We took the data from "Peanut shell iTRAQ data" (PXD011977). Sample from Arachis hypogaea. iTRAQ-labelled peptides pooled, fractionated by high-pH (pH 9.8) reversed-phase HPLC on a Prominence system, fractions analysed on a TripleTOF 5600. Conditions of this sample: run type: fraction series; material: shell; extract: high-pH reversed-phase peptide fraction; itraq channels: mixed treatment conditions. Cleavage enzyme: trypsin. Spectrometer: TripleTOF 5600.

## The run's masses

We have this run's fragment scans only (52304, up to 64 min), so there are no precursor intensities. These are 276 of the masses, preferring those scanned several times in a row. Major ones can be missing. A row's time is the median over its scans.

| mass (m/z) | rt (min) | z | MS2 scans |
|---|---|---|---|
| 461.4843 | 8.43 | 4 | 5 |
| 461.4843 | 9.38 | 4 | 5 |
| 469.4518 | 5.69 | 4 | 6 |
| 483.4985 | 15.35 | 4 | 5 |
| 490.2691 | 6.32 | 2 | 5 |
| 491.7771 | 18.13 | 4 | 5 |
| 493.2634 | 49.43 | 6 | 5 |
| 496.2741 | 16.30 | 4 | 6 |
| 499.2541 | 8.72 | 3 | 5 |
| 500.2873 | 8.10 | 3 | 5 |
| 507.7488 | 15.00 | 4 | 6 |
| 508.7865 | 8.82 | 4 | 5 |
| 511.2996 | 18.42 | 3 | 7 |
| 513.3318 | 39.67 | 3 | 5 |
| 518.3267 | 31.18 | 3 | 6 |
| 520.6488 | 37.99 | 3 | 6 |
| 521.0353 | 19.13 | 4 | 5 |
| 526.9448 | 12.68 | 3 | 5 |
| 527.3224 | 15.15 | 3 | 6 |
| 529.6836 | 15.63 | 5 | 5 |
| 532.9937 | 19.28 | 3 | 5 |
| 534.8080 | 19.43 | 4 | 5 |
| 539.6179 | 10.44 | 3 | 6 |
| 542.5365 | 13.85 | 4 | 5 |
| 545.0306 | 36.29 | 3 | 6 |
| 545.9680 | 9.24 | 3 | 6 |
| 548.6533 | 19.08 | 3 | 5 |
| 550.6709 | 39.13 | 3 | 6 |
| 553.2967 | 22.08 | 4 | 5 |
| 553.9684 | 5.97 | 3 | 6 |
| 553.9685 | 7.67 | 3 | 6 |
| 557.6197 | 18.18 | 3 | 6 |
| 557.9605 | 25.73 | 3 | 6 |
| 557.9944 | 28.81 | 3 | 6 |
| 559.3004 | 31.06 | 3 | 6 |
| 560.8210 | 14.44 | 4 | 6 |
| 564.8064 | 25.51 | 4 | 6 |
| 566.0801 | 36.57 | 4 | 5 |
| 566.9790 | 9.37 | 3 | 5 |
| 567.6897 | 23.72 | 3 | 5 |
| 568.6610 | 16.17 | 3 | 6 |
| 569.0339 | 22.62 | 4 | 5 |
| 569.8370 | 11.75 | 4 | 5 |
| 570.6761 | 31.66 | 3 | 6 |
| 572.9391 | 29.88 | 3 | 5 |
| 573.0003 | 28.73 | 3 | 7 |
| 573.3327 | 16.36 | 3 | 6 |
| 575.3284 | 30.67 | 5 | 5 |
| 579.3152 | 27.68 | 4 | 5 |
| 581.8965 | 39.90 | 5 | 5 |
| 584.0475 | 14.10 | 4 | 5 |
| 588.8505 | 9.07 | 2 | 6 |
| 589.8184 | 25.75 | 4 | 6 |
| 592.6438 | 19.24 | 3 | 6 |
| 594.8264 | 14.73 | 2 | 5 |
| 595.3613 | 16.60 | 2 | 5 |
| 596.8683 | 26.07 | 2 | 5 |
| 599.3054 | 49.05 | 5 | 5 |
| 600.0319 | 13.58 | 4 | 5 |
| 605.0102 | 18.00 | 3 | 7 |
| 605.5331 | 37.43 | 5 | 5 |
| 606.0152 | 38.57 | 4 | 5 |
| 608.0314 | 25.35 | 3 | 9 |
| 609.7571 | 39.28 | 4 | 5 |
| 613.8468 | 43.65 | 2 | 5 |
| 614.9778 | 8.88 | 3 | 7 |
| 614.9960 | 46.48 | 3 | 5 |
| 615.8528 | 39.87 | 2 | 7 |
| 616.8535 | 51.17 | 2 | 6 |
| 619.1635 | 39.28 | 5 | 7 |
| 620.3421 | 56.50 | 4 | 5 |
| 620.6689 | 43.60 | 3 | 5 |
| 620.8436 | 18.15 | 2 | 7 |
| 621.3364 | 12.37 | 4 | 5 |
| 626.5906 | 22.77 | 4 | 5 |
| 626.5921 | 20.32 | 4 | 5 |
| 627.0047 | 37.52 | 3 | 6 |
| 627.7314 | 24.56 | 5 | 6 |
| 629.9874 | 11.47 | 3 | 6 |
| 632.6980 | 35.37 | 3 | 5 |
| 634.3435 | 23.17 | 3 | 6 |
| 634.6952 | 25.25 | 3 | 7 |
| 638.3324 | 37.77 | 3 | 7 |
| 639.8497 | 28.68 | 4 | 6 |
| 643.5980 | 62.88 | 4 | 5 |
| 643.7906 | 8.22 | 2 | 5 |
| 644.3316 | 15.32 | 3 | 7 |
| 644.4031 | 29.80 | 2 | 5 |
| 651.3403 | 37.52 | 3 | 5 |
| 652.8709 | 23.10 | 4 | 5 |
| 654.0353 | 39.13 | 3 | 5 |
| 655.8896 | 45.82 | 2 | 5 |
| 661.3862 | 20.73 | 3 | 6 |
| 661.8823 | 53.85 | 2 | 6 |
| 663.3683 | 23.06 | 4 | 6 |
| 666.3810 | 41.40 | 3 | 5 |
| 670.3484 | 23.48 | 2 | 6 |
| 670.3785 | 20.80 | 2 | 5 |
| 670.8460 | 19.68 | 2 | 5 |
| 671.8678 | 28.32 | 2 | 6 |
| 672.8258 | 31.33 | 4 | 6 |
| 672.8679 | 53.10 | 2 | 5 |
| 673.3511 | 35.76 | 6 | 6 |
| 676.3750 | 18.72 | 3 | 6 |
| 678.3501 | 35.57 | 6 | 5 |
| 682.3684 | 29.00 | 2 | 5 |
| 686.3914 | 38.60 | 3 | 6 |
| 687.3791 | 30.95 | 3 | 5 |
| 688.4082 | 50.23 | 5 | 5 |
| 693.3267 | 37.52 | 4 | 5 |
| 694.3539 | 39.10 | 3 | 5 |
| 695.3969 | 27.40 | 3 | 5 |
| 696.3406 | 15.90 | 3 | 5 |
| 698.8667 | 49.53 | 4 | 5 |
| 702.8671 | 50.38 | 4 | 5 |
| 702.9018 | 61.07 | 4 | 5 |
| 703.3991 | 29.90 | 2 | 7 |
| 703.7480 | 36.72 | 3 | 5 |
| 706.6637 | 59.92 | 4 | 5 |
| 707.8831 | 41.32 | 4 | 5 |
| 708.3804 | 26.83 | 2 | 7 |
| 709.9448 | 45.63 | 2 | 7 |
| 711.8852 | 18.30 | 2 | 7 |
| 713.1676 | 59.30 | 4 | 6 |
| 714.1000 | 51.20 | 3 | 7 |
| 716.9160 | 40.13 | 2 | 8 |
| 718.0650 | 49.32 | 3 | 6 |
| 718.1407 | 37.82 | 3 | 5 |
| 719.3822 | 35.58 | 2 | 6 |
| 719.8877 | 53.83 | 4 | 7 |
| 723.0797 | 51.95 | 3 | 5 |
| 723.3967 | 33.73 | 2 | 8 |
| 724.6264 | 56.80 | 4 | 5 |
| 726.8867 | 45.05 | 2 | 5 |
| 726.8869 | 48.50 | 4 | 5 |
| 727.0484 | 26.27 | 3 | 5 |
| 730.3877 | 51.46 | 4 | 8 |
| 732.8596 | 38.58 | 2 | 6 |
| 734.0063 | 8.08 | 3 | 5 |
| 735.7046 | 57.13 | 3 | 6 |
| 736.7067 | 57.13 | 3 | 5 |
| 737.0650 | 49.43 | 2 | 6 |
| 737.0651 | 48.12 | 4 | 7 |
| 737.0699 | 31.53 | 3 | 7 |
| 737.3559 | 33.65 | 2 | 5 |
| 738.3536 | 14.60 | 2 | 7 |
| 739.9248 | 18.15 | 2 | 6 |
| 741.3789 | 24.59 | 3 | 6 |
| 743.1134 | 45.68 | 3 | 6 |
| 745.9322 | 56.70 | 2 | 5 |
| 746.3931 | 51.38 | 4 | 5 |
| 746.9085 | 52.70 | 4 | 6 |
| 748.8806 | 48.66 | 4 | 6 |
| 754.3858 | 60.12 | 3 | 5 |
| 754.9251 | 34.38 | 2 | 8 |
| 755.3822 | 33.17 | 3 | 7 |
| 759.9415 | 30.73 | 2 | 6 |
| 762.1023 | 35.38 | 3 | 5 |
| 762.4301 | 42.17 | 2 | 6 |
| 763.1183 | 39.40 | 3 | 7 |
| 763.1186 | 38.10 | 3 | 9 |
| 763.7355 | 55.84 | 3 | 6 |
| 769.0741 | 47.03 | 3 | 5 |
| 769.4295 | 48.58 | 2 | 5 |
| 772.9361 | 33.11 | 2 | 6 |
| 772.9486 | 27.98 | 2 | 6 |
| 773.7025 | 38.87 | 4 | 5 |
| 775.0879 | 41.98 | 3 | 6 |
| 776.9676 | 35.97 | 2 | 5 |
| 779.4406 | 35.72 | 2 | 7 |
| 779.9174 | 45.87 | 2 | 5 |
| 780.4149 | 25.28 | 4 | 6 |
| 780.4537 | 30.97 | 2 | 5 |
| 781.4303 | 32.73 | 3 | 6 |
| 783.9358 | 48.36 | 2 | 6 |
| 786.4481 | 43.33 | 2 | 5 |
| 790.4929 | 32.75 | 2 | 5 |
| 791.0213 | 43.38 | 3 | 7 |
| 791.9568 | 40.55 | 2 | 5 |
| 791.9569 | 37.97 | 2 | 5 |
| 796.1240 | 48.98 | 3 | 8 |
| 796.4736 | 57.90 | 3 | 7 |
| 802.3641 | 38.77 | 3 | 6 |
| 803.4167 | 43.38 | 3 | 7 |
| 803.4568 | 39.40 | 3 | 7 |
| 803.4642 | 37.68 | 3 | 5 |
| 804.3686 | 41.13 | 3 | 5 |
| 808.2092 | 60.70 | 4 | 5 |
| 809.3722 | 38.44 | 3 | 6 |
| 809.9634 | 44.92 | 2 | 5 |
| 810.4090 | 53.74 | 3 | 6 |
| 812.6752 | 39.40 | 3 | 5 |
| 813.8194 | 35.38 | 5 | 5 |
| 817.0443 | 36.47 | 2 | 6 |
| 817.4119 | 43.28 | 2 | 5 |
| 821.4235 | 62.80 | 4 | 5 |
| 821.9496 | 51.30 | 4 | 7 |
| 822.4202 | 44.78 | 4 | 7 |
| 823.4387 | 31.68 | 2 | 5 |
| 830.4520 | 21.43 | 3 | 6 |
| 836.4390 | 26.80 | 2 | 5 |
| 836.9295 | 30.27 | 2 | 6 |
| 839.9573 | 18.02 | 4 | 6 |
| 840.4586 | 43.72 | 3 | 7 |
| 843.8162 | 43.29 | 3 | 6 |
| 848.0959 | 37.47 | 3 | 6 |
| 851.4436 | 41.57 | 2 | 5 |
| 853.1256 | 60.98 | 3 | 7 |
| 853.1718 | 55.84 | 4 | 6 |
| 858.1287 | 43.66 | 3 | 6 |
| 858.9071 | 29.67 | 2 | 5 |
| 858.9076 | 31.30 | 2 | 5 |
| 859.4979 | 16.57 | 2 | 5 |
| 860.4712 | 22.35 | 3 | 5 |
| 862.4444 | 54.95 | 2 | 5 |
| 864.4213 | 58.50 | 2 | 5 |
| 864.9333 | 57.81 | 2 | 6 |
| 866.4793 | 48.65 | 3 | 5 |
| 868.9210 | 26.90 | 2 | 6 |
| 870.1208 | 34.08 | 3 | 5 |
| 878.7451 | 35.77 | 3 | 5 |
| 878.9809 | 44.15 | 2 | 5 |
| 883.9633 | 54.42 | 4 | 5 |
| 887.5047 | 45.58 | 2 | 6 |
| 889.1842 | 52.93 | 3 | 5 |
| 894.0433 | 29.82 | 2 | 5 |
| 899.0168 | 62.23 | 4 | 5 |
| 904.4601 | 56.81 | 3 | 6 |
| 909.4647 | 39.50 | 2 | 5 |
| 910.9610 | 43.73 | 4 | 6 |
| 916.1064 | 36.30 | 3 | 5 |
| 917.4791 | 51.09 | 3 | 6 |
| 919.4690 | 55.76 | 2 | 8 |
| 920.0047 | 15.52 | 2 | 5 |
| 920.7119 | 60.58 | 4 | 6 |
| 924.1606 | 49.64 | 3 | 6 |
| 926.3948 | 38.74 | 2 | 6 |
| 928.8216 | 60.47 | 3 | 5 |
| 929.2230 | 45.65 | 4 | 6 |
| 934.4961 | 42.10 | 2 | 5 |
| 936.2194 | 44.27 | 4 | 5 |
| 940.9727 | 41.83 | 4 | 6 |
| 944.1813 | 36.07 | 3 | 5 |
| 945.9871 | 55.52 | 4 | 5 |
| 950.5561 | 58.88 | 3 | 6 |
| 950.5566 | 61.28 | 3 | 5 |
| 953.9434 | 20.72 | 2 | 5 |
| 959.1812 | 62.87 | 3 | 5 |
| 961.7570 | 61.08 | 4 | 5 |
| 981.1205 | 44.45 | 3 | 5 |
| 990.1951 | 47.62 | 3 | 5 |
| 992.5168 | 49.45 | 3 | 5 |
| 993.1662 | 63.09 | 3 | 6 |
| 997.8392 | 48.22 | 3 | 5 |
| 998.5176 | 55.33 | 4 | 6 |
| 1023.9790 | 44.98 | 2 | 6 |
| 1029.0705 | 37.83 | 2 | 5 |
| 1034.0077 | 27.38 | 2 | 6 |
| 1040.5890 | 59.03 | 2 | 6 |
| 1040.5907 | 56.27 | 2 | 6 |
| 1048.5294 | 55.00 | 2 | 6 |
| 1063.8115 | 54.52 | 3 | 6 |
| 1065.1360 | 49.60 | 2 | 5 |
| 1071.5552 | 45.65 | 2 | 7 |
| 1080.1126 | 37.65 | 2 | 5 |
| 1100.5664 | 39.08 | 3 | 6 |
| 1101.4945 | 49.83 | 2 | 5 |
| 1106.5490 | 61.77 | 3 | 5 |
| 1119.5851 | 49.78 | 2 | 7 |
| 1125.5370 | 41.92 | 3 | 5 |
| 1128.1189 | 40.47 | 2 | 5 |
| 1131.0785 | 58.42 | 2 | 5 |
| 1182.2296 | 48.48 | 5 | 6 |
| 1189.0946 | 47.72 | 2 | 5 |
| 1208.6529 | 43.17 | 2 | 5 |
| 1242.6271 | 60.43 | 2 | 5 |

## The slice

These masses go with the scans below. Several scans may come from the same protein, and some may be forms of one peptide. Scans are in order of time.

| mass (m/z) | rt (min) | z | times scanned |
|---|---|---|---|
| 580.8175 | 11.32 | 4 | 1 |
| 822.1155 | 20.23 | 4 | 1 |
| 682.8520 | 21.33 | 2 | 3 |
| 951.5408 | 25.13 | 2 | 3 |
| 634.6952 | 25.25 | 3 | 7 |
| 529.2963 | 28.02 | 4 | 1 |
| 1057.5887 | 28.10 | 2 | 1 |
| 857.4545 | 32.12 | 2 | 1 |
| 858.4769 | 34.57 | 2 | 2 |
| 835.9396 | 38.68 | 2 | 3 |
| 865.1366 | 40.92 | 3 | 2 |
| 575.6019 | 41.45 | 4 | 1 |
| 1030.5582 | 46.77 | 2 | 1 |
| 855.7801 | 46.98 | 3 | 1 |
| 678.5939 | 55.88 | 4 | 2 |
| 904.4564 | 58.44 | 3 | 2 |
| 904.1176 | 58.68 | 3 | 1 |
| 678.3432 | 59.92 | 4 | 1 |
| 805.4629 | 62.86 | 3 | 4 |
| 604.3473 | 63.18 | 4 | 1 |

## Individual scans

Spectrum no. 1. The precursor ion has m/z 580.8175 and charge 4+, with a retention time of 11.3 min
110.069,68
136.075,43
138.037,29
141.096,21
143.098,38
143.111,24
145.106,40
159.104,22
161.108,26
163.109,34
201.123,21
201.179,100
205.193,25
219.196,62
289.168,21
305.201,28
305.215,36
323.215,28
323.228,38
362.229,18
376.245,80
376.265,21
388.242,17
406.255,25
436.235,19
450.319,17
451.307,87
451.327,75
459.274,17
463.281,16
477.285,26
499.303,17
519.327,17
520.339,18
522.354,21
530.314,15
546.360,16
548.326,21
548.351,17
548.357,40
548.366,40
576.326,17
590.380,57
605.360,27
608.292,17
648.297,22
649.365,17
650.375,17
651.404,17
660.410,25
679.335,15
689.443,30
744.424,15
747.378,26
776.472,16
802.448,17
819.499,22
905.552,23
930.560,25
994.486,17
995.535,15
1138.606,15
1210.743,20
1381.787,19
Match: none found

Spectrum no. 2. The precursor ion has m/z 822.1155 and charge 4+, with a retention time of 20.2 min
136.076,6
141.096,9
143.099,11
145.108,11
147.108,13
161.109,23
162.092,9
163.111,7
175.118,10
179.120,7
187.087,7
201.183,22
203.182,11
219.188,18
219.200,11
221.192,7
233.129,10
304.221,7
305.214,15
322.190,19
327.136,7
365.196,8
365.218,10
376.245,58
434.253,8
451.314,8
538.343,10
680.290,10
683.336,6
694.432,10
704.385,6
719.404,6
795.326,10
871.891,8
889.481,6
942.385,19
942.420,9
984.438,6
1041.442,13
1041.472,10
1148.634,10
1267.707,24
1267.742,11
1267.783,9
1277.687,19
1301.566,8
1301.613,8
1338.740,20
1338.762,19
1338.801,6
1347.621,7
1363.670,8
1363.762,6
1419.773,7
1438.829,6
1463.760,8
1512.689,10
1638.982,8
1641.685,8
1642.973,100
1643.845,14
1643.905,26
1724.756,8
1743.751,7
Match: [iTRAQ8plex]-EREEEEGTTM[Oxidation]ETQNPYVFDNEDFR
P(correct): 0.99
Labelled peaks:
  136.076 imm. Y
  175.118 y1
  305.214 cleaved tag
  322.190 y2
  434.253 b1
  680.290 y5
  683.336 b9²⁺
  719.404 b3
  795.326 y6
  871.891 b12²⁺
  942.385 y7
  984.438 b14-NH3²⁺
  1041.472 y8
  1301.566 y10
  1347.621 b9-H2O
  1512.689 b10
  1724.756 b12-H2O

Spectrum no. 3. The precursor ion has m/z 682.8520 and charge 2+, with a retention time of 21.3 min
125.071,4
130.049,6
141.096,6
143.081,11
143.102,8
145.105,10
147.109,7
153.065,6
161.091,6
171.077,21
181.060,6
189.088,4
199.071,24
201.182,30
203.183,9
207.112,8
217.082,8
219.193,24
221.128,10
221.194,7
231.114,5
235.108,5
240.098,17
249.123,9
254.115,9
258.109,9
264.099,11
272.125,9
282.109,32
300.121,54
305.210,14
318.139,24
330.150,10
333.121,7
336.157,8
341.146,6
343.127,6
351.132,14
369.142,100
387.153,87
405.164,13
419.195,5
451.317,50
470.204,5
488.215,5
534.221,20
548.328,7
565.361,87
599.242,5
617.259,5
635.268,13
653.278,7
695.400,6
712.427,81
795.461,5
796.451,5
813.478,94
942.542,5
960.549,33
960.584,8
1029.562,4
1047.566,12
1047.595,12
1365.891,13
Match: [Acetyl]-SSTSFTFNK[iTRAQ8plex]
P(correct): 0.99
Labelled peaks:
  130.049 b1
  189.088 a2
  199.071 b2-H2O
  207.112 int. SF-CO
  217.082 b2
  221.128 int. FT-CO
  231.114 int. FT-H2O
  235.108 int. SF
  249.123 int. FT
  300.121 b3-H2O
  305.210 cleaved tag
  336.157 int. TSF
  387.153 b4-H2O
  405.164 b4
  451.317 y1
  534.221 b5-H2O
  548.328 y2-NH3
  565.361 y2
  635.268 b6-H2O
  653.278 b6
  695.400 y3-NH3
  712.427 y3
  795.461 y4-H2O
  796.451 y4-NH3
  813.478 y4
  942.542 y5-H2O
  960.549 y5
  1029.562 y6-H2O
  1047.566 y6

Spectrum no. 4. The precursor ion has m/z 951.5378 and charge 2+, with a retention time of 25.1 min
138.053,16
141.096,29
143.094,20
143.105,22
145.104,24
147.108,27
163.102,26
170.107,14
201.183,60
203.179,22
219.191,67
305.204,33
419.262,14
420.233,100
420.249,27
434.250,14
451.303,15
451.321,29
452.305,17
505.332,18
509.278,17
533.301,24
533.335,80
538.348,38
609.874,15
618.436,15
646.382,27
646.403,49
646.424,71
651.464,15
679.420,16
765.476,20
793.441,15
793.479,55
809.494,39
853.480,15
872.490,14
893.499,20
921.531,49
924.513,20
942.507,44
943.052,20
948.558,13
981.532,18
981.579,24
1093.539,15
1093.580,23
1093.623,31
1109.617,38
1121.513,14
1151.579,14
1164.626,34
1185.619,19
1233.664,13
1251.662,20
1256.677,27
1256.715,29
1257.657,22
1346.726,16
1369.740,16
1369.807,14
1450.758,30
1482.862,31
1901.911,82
Match: [iTRAQ8plex]-DLIFQGDASISK[iTRAQ8plex]
P(correct): 0.99
Labelled peaks:
  420.233 b1
  451.321 y1
  505.332 a2
  538.348 y2
  646.403 b3
  765.476 a4
  793.479 b4
  809.494 y5
  921.531 b5
  924.513 y6
  1093.580 b7
  1109.617 y8
  1164.626 b8
  1233.664 b9-H2O
  1251.662 b9
  1256.677 y9
  1346.726 b10-H2O
  1369.740 y10
  1482.862 y11

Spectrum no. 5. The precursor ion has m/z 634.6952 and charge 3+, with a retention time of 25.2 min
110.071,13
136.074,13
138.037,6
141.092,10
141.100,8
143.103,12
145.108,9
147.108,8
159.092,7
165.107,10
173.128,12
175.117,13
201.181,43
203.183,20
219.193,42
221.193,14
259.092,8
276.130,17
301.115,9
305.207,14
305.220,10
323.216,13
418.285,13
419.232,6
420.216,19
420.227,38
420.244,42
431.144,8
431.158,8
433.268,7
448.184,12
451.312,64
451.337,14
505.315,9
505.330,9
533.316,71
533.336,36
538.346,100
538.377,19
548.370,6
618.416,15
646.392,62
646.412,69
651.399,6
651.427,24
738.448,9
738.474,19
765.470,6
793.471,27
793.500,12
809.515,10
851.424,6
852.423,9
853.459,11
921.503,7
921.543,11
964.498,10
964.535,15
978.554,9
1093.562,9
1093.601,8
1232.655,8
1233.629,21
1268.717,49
Same neutral mass as scan 4, at another charge and at about the same time. Shared peaks include that scan's b1, b3, b4, b5, b7, y1 and y2.
Match: [iTRAQ8plex]-DLIFQGDASISK[iTRAQ8plex]
P(correct): 0.99
Labelled peaks:
  301.115 int. QGD
  420.244 b1
  448.184 int. FQGD
  451.312 y1
  505.330 a2
  533.316 b2
  538.346 y2
  618.416 a3
  646.412 b3
  651.427 y3
  738.474 y4
  793.471 b4
  809.515 y5
  921.543 b5
  964.535 y7-NH3
  978.554 b6
  1093.601 b7
  1233.629 b9-H2O

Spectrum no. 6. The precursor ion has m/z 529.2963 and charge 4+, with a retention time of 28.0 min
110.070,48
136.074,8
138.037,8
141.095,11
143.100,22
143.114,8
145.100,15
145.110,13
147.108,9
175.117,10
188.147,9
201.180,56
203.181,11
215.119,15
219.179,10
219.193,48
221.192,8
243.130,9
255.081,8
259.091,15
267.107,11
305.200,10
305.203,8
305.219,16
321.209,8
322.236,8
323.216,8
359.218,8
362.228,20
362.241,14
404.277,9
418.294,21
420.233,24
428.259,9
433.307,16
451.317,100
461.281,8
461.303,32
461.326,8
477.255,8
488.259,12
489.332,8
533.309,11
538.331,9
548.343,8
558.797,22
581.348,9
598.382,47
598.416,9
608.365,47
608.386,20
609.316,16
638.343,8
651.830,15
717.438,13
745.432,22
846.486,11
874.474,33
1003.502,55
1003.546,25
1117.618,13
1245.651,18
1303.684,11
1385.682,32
Match: [iTRAQ8plex]-GVFHEELEGTIFK[iTRAQ8plex]
P(correct): 0.99
Labelled peaks:
  110.070 imm. H
  243.130 int. EL
  259.091 int. EE
  267.107 int. HE
  362.228 b1
  433.307 a2
  451.317 y1
  461.303 b2
  558.797 b7²⁺
  581.348 y2-NH3
  598.382 y2
  608.365 b3
  651.830 b9²⁺
  745.432 b4
  874.474 b5
  1003.502 b6
  1245.651 b8
  1385.682 b10-H2O

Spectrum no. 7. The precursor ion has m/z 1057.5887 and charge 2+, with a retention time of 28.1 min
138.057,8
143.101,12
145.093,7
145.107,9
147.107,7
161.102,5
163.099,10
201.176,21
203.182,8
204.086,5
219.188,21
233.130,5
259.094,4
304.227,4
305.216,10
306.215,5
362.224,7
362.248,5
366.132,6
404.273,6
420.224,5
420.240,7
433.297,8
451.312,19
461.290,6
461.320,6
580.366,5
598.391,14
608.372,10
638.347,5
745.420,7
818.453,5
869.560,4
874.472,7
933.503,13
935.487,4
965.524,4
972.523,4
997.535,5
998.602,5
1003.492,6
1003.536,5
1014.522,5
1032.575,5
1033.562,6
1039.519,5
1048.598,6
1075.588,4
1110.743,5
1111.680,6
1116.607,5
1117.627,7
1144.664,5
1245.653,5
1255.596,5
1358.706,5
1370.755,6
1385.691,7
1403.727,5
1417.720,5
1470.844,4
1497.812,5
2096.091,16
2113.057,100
Same neutral mass as scan 6, in a different charge state and at about the same time. Recurring here: that scan's b3, b4, b5, b8, y1 and y2.
Match: [iTRAQ8plex]-GVFHEELEGTIFK[iTRAQ8plex]
P(correct): 0.99
Labelled peaks:
  305.216 cleaved tag
  451.312 y1
  580.366 a3
  598.391 y2
  608.372 b3
  745.420 b4
  818.453 y11-H2O²⁺
  869.560 y5
  874.472 b5
  998.602 y6
  1003.536 b6
  1048.598 precursor-H2O²⁺
  1111.680 y7
  1116.607 b7
  1245.653 b8
  1385.691 b10-H2O
  1403.727 b10

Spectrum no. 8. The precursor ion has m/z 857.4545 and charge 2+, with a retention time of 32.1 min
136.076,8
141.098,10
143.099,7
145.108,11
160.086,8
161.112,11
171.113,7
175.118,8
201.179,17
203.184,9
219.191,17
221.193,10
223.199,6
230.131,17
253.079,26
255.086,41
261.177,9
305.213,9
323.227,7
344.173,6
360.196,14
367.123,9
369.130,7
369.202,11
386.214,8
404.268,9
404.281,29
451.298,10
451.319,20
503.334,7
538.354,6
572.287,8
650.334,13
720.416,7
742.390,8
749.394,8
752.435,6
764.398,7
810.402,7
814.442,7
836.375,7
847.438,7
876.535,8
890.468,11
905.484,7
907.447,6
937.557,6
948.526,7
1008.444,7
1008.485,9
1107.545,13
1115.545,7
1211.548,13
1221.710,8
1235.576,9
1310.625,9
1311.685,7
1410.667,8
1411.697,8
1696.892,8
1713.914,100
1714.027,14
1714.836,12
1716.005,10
Match: [iTRAQ8plex]-VVAVEFDTYPNR
P(correct): 0.90
Labelled peaks:
  136.076 imm. Y
  175.118 y1
  305.213 cleaved tag
  386.214 y3
  404.281 b1
  650.334 y5
  1211.548 y10
  1310.625 y11
  1713.914 precursor

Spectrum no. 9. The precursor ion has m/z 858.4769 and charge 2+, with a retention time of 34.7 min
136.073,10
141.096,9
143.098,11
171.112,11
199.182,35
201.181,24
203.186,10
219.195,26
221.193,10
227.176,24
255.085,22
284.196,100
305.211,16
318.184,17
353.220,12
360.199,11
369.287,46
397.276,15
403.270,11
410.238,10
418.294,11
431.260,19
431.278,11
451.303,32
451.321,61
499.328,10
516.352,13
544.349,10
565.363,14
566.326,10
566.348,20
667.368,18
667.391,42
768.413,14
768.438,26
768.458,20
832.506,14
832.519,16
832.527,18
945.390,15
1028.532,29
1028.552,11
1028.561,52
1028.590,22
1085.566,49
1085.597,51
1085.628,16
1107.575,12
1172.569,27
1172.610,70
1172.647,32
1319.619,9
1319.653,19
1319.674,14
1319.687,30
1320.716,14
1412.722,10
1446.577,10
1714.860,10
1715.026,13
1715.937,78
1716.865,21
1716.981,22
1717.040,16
Match: LLGLFSGPYTTDK[iTRAQ8plex]
P(correct): 0.99
Labelled peaks:
  136.073 imm. Y
  199.182 a2
  227.176 b2
  284.196 b3
  305.211 cleaved tag
  369.287 a4
  397.276 b4
  451.321 y1
  516.352 a5
  544.349 b5
  566.348 y2
  667.391 y3
  768.438 y4
  1028.561 y6
  1085.566 y7
  1172.610 y8
  1319.674 y9

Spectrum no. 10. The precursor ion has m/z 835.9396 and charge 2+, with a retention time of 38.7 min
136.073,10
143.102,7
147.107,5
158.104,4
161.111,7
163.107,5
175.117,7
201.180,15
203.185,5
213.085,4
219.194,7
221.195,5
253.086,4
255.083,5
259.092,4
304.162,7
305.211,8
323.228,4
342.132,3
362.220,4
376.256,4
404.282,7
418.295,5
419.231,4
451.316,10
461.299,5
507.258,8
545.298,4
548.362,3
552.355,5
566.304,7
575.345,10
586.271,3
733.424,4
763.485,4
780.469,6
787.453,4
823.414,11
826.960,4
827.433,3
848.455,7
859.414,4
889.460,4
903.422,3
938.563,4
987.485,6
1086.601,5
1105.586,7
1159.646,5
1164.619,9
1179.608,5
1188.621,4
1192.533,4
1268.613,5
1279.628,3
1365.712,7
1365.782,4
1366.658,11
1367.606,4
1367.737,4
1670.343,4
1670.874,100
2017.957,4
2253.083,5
Match: [iTRAQ8plex]-SDLLDQEFMLR
P(correct): 0.90
Labelled peaks:
  175.117 y1
  305.211 cleaved tag
  566.304 y4
  733.424 b4
  823.414 y6
  827.433 precursor-NH3²⁺
  848.455 b5
  1105.586 b7
  1164.619 y9
  1279.628 y10
  1366.658 b9-NH3

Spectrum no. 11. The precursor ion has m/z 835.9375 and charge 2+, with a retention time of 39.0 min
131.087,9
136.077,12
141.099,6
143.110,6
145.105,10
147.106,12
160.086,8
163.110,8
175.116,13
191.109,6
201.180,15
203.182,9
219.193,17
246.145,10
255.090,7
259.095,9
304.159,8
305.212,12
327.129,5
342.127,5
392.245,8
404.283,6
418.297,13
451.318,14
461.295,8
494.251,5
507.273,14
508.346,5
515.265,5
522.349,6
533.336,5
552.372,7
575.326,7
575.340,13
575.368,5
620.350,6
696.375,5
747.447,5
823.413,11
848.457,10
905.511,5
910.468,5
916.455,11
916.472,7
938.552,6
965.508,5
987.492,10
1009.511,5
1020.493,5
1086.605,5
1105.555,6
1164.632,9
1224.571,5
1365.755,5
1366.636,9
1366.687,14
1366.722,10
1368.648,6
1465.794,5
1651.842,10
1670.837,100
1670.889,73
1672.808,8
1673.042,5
The same precursor as scan 10 and at about the same time. The peaks in common include scan 10's b5, y1 and y6.
Match: [iTRAQ8plex]-SDLLDQEFMLR
P(correct): 0.90
Labelled peaks:
  175.116 y1
  305.212 cleaved tag
  392.245 b1
  507.273 b2
  620.350 b3
  823.413 y6
  848.457 b5
  1105.555 b7
  1366.636 b9-NH3

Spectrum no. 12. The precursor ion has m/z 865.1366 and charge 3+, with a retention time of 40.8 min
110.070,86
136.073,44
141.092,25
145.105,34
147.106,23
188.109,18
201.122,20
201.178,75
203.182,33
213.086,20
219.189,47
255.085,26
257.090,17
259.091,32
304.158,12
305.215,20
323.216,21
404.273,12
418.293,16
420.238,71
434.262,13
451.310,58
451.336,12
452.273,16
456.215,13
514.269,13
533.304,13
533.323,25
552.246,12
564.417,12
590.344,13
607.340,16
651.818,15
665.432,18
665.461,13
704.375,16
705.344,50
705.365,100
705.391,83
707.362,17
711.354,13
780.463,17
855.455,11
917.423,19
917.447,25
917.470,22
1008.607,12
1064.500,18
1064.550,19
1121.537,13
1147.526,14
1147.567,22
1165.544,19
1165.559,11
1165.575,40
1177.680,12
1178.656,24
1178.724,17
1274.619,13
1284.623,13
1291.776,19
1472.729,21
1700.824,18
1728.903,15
Match: [iTRAQ8plex]-DIGDPDFTHIGIDIN[Deamidated]TLK[iTRAQ8plex]
P(correct): 0.98
Labelled peaks:
  110.070 imm. H
  420.238 b1
  451.310 y1
  533.323 b2
  590.344 b3
  651.818 b9²⁺
  665.461 y3
  705.365 b4
  780.463 y4
  917.447 b6
  1008.607 y6
  1064.500 b7
  1147.567 b8-H2O
  1165.575 b8
  1284.623 b9-H2O
  1291.776 y9
  1472.729 b11
  1700.824 b13

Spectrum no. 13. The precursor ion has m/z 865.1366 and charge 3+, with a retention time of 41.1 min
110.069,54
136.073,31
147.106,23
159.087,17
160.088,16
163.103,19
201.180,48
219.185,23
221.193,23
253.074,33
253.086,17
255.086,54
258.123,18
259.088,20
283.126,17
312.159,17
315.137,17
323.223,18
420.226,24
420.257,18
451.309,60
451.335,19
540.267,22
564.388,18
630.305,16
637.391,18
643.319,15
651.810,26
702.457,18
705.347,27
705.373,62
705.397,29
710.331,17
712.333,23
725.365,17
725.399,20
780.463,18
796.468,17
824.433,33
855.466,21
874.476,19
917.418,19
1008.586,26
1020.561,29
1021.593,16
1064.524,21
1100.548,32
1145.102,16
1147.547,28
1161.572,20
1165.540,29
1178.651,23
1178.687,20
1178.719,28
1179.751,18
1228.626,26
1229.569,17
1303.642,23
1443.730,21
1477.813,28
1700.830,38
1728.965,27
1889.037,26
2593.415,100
The same precursor as scan 12 and at about the same time. Shared peaks include scan 12's b4, b7, b9²⁺, b13, y1, y4 and y6.
Match: [iTRAQ8plex]-DIGDPDFTHIGIDIN[Deamidated]TLK[iTRAQ8plex]
P(correct): 0.65
Labelled peaks:
  110.069 imm. H
  451.309 y1
  637.391 y9-H2O²⁺
  651.810 b9²⁺
  705.373 b4
  780.463 y4
  1008.586 y6
  1064.524 b7
  1147.547 b8-H2O
  1165.540 b8
  1178.687 y8
  1700.830 b13
  1889.037 y14

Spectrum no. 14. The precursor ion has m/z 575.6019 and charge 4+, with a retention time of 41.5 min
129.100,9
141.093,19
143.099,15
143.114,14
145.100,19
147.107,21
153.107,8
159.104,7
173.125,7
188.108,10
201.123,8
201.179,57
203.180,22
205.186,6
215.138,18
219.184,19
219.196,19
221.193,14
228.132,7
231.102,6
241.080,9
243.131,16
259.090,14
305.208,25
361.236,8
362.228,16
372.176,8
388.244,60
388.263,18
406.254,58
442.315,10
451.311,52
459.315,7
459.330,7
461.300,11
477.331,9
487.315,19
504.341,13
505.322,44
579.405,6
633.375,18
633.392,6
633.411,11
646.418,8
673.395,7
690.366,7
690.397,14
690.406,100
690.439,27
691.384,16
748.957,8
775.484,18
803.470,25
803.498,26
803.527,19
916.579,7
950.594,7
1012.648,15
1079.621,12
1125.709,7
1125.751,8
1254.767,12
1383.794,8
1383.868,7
Match: [iTRAQ8plex]-TVQGLIEELEK[iTRAQ8plex]K[iTRAQ8plex]
P(correct): 0.99
Labelled peaks:
  372.176 int. IEE
  406.254 b1
  442.315 y2²⁺
  451.311 y1
  477.331 a2
  487.315 b2-H2O
  505.322 b2
  633.392 b3
  673.395 b4-NH3
  690.406 b4
  748.957 y7²⁺
  803.498 b5
  916.579 b6
  1012.648 y3
  1125.751 y4
  1254.767 y5

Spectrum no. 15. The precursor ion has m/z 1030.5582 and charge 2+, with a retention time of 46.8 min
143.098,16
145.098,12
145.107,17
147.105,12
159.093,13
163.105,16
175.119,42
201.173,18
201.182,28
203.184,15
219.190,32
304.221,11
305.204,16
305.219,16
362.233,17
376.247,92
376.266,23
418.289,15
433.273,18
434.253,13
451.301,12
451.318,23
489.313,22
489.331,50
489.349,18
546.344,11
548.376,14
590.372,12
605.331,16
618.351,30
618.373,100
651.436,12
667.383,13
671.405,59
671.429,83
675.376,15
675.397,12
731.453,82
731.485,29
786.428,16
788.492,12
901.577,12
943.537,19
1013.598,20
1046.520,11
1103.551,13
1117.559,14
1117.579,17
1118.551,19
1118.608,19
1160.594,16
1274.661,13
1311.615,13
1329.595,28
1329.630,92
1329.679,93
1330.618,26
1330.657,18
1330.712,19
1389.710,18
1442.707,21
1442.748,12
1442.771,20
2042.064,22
Match: [iTRAQ8plex]-AIELPDAMEN[Deamidated]AGAALIR
P(correct): 0.98
Labelled peaks:
  175.119 y1
  376.247 b1
  489.331 b2
  590.372 a3
  618.373 b3
  671.429 y7
  731.453 b4
  786.428 y8
  943.537 b6
  1046.520 y10
  1117.559 y11
  1274.661 b9
  1311.615 y13-H2O
  1329.630 y13
  1389.710 b10
  1442.707 b11-H2O
  1442.748 y14

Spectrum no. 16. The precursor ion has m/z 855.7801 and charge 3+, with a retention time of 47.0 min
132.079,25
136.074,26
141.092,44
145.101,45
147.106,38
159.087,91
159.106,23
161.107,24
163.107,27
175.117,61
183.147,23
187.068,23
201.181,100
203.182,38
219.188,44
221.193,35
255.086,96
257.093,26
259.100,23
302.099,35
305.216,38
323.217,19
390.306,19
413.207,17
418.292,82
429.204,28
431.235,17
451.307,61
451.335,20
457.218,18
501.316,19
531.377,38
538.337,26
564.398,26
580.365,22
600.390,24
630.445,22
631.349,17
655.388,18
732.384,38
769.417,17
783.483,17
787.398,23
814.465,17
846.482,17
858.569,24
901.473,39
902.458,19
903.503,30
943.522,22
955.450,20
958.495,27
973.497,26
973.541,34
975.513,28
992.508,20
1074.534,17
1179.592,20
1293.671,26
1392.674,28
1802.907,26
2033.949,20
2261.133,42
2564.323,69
Match: [iTRAQ8plex]-IIVLDEADSMTEDAQNALRR at M+1
P(correct): 0.70
Labelled peaks:
  175.117 y1
  390.306 a1
  418.292 b1
  531.377 b2
  630.445 b3
  858.569 b5
  943.522 y8
  2033.949 y18
  2564.323 precursor

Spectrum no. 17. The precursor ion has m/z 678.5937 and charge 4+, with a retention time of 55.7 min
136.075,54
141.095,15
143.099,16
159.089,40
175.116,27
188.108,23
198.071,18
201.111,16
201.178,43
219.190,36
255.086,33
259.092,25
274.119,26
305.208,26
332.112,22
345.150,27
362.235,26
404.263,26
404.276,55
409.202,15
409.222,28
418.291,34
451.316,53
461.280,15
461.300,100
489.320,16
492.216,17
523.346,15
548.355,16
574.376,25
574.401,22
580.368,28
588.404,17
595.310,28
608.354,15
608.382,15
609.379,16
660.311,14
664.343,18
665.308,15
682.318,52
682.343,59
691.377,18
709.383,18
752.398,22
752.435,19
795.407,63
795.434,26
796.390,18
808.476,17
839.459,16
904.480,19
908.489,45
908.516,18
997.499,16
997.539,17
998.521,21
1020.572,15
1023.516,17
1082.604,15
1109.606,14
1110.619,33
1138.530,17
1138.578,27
Match: [iTRAQ8plex]-VGFSGSTGLFSQTN[Deamidated]DILSWSFR
P(correct): 0.75
Alternatives: [iTRAQ8plex]-VGFSGSTGLFSQTNDILSWSFR at M+1 0.05; [iTRAQ8plex]-VGFSGSTGLFSQ[Deamidated]TNDILSWSFR 0.05
Labelled peaks (top candidate):
  159.089 imm. W
  175.116 y1
  332.112 int. TN[Deamidated]D
  404.276 b1
  409.222 y3
  461.300 b2
  580.368 a3
  595.310 y4
  608.382 b3
  665.308 y5-NH3
  682.343 y5
  752.435 b5
  795.407 y6
  839.459 b6
  908.489 y7
  997.539 b8
  1023.516 y8
  1110.619 b9
  1138.530 y9

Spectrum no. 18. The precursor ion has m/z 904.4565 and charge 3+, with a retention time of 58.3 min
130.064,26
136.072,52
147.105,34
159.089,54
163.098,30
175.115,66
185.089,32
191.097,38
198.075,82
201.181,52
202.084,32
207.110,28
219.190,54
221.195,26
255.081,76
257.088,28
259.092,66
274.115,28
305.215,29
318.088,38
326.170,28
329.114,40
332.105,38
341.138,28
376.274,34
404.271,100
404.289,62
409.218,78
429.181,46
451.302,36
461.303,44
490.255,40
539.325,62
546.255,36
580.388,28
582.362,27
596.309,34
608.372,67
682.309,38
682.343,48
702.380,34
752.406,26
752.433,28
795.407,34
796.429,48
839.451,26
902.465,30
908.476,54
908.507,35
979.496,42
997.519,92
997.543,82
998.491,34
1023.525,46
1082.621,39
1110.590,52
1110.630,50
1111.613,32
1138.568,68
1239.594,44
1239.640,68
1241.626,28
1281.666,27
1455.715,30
Match: [iTRAQ8plex]-VGFSGSTGLFSQTN[Deamidated]DILSWSFR
P(correct): 0.98
Labelled peaks:
  159.089 imm. W
  305.215 cleaved tag
  404.289 b1
  409.218 y3
  461.303 b2
  580.388 a3
  608.372 b3
  682.343 y5
  752.433 b5
  795.407 y6
  839.451 b6
  908.507 y7
  979.496 b8-H2O
  997.519 b8
  1023.525 y8
  1082.621 a9
  1110.590 b9
  1138.568 y9
  1239.594 y10
  1455.715 b12-NH3

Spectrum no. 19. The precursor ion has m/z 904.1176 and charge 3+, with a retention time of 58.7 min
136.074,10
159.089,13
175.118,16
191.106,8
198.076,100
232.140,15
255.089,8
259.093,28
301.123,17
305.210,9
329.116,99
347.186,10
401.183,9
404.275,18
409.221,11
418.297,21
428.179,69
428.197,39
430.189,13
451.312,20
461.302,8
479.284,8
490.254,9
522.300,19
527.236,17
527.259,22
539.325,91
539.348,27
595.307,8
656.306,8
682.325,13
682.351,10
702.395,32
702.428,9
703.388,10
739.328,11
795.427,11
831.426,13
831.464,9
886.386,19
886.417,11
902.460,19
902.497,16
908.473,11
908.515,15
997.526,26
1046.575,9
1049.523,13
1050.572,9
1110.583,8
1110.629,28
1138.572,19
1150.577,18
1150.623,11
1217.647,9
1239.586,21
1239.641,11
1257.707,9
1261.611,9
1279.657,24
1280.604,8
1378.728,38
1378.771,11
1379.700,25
Relative to scan 18, the neutral mass is about 1.02 Da lighter. Shared peaks include scan 18's b2, b8, y3 and y7.
Match: [iTRAQ8plex]-VGFSGSTGLFSQTNDILSWSFR
P(correct): 0.90
Labelled peaks:
  159.089 imm. W
  175.118 y1
  404.275 b1
  409.221 y3
  461.302 b2
  595.307 y4
  682.325 y5
  795.427 y6
  908.515 y7
  997.526 b8
  1110.629 b9

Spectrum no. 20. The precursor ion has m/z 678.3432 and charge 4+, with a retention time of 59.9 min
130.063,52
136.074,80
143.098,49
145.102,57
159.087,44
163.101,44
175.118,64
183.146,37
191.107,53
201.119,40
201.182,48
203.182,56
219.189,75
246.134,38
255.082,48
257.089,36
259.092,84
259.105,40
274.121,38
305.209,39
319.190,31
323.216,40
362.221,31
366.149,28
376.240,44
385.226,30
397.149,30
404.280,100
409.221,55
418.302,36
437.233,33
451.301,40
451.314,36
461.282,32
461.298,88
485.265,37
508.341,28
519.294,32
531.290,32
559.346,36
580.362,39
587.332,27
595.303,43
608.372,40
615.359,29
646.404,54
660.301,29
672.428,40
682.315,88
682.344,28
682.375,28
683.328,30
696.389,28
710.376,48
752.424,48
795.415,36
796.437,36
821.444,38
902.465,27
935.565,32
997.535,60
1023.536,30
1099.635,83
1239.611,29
Same neutral mass as scan 19, at another charge. Recurring here: that scan's b1, b2, b8, y1, y3, y4 and y6.
Match: [iTRAQ8plex]-VGFSGSTGLFSQTNDILSWSFR
P(correct): 0.99
Labelled peaks:
  175.118 y1
  404.280 b1
  409.221 y3
  461.298 b2
  595.303 y4
  608.372 b3
  682.344 y5
  752.424 b5
  795.415 y6
  821.444 b6-H2O
  997.535 b8
  1023.536 y8

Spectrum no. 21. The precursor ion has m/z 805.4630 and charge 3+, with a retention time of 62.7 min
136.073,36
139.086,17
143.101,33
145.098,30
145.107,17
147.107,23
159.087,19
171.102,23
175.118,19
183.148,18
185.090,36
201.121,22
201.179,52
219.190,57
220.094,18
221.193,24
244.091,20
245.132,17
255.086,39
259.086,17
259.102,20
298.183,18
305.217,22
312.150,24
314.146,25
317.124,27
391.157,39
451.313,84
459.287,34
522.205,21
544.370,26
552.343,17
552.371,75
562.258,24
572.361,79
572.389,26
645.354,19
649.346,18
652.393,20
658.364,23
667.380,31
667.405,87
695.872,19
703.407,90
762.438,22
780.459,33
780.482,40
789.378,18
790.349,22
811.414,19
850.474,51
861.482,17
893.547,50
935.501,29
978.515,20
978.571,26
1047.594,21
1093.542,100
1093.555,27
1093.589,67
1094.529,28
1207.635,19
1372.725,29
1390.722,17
Match: [iTRAQ8plex]-PGIMFQDITTLLLDTK[iTRAQ8plex]
P(correct): 0.99
Labelled peaks:
  391.157 int. FQD
  451.313 y1
  459.287 b2
  544.370 a3
  552.371 y2
  572.361 b3
  652.393 y9-H2O²⁺
  667.380 y3
  703.407 b4
  780.482 y4
  850.474 b5
  893.547 y5
  978.515 b6
  978.571 y14²⁺
  1093.555 b7
  1390.722 b10-H2O

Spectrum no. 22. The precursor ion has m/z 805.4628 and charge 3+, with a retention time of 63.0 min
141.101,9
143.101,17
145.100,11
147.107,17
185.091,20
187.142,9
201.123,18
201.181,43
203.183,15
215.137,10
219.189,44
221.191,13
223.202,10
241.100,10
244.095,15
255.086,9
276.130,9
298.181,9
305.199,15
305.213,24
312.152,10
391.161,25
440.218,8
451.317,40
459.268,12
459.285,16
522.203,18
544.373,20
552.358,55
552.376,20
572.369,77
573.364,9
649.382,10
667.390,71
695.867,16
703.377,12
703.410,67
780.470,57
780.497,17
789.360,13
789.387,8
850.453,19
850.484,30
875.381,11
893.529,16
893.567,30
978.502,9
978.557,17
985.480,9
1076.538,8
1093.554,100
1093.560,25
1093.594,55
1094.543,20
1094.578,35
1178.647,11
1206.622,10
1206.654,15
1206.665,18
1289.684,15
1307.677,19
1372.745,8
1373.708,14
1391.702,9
Same precursor as scan 21 and at about the same time. Shared peaks include scan 21's b4, b5, b7, y1, y2, y3, y4 and y5.
Match: [iTRAQ8plex]-PGIMFQDITTLLLDTK[iTRAQ8plex]
P(correct): 0.99
Labelled peaks:
  187.142 int. IT-CO
  215.137 int. IT
  305.213 cleaved tag
  391.161 int. FQD
  451.317 y1
  459.285 b2
  522.203 int. MFQD
  544.373 a3
  552.358 y2
  572.369 b3
  649.382 y3-H2O
  667.390 y3
  703.410 b4
  780.470 y4
  850.484 b5
  893.567 y5
  978.557 b6
  1076.538 b7-NH3
  1093.560 b7
  1178.647 a8
  1206.654 b8
  1289.684 b9-H2O
  1307.677 b9
  1391.702 b10-NH3

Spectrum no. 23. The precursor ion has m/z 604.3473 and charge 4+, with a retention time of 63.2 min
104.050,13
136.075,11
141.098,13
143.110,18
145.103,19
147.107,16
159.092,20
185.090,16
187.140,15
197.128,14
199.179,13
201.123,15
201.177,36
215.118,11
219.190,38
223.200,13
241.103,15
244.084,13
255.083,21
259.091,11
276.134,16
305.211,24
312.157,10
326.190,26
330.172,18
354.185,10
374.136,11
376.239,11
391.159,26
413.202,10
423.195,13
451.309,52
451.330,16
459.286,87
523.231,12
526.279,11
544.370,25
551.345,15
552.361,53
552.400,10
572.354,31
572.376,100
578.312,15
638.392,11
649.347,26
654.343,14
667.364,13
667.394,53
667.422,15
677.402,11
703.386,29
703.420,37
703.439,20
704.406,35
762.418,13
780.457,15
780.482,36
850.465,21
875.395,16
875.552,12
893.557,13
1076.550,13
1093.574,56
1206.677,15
The same neutral mass as scan 22, in a different charge state and at about the same time. Shared peaks include scan 22's b3, b4, b5, b7, y2, y3, y4 and y5.
Match: [iTRAQ8plex]-PGIMFQDITTLLLDTK[iTRAQ8plex]
P(correct): 0.99
Labelled peaks:
  104.050 imm. M
  305.211 cleaved tag
  391.159 int. FQD
  459.286 b2
  544.370 a3
  552.361 y2
  572.376 b3
  667.394 y3
  703.420 b4
  780.482 y4
  850.465 b5
  875.552 y5-H2O
  893.557 y5
  1076.550 b7-NH3
  1093.574 b7

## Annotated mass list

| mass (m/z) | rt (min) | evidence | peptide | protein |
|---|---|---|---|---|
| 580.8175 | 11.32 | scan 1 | no label | - |
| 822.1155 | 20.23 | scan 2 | [iTRAQ8plex]-EREEEEGTTM[Oxidation]ETQNPYVFDNEDFR | Cupin type-1 domain-containing protein (A0A444YGS2) |
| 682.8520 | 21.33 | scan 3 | [Acetyl]-SSTSFTFNK[iTRAQ8plex] | Legume lectin domain-containing protein (A0A445CGB9) |
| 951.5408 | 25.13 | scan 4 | [iTRAQ8plex]-DLIFQGDASISK[iTRAQ8plex] | Legume lectin domain-containing protein (A0A445CGB9) |
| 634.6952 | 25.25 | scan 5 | [iTRAQ8plex]-DLIFQGDASISK[iTRAQ8plex] | Legume lectin domain-containing protein (A0A445CGB9) |
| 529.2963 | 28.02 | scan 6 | [iTRAQ8plex]-GVFHEELEGTIFK[iTRAQ8plex] | Cupin type-1 domain-containing protein (A0A444YGS2) |
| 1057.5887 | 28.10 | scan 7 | [iTRAQ8plex]-GVFHEELEGTIFK[iTRAQ8plex] | Cupin type-1 domain-containing protein (A0A444YGS2) |
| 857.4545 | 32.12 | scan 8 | [iTRAQ8plex]-VVAVEFDTYPNR | Legume lectin domain-containing protein (A0A445CGB9) |
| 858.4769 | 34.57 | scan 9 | LLGLFSGPYTTDK[iTRAQ8plex] | Legume lectin domain-containing protein (A0A445CGB9) |
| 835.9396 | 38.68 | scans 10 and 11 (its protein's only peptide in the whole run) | [iTRAQ8plex]-SDLLDQEFMLR | Serine aminopeptidase S33 domain-containing protein (A0A445AX99) (rests on one peptide) |
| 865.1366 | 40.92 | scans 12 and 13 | [iTRAQ8plex]-DIGDPDFTHIGIDIN[Deamidated]TLK[iTRAQ8plex] | Legume lectin domain-containing protein (A0A445CGB9) |
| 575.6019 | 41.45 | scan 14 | [iTRAQ8plex]-TVQGLIEELEK[iTRAQ8plex]K[iTRAQ8plex] | RuBisCO large subunit-binding protein subunit alpha (A0A445E4X3) |
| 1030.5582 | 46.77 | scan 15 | [iTRAQ8plex]-AIELPDAMEN[Deamidated]AGAALIR | RuBisCO large subunit-binding protein subunit alpha (A0A445E4X3) |
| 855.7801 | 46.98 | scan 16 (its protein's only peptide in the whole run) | [iTRAQ8plex]-IIVLDEADSMTEDAQNALRR at M+1 (uncertain) | AAA+ ATPase domain-containing protein (A0A445CA11), if the peptide is right (rests on one peptide) |
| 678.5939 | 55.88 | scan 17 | [iTRAQ8plex]-VGFSGSTGLFSQTN[Deamidated]DILSWSFR (uncertain) | Legume lectin domain-containing protein (A0A445CGB9) |
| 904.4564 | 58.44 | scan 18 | [iTRAQ8plex]-VGFSGSTGLFSQTN[Deamidated]DILSWSFR | Legume lectin domain-containing protein (A0A445CGB9) |
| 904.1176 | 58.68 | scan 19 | [iTRAQ8plex]-VGFSGSTGLFSQTNDILSWSFR | Legume lectin domain-containing protein (A0A445CGB9) |
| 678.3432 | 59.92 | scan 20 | [iTRAQ8plex]-VGFSGSTGLFSQTNDILSWSFR | Legume lectin domain-containing protein (A0A445CGB9) |
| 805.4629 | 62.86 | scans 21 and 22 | [iTRAQ8plex]-PGIMFQDITTLLLDTK[iTRAQ8plex] | adenine phosphoribosyltransferase (A0A445C8I1) |
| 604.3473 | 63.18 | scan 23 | [iTRAQ8plex]-PGIMFQDITTLLLDTK[iTRAQ8plex] | adenine phosphoribosyltransferase (A0A445C8I1) |

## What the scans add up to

- Scans 2, 6 and 7: 2 peptides of Cupin type-1 domain-containing protein (Ahy_B06g079954, A0A444YGS2). These scans cover residues 69-92 and 237-249 of its 466 residues.
- Scans 3, 4, 5, 8, 9, 12, 17, 18, 19 and 20: 6 peptides of Legume lectin domain-containing protein (Ahy_A07g036504, A0A445CGB9). These scans cover residues 2-10, 18-29, 109-151 and 209-230 of its 239 residues. Scan 13 may belong here too.
- Scans 14 and 15: 2 peptides of RuBisCO large subunit-binding protein subunit alpha (Ahy_A03g016918, A0A445E4X3). These scans cover residues 175-191 and 239-250 of its 658 residues.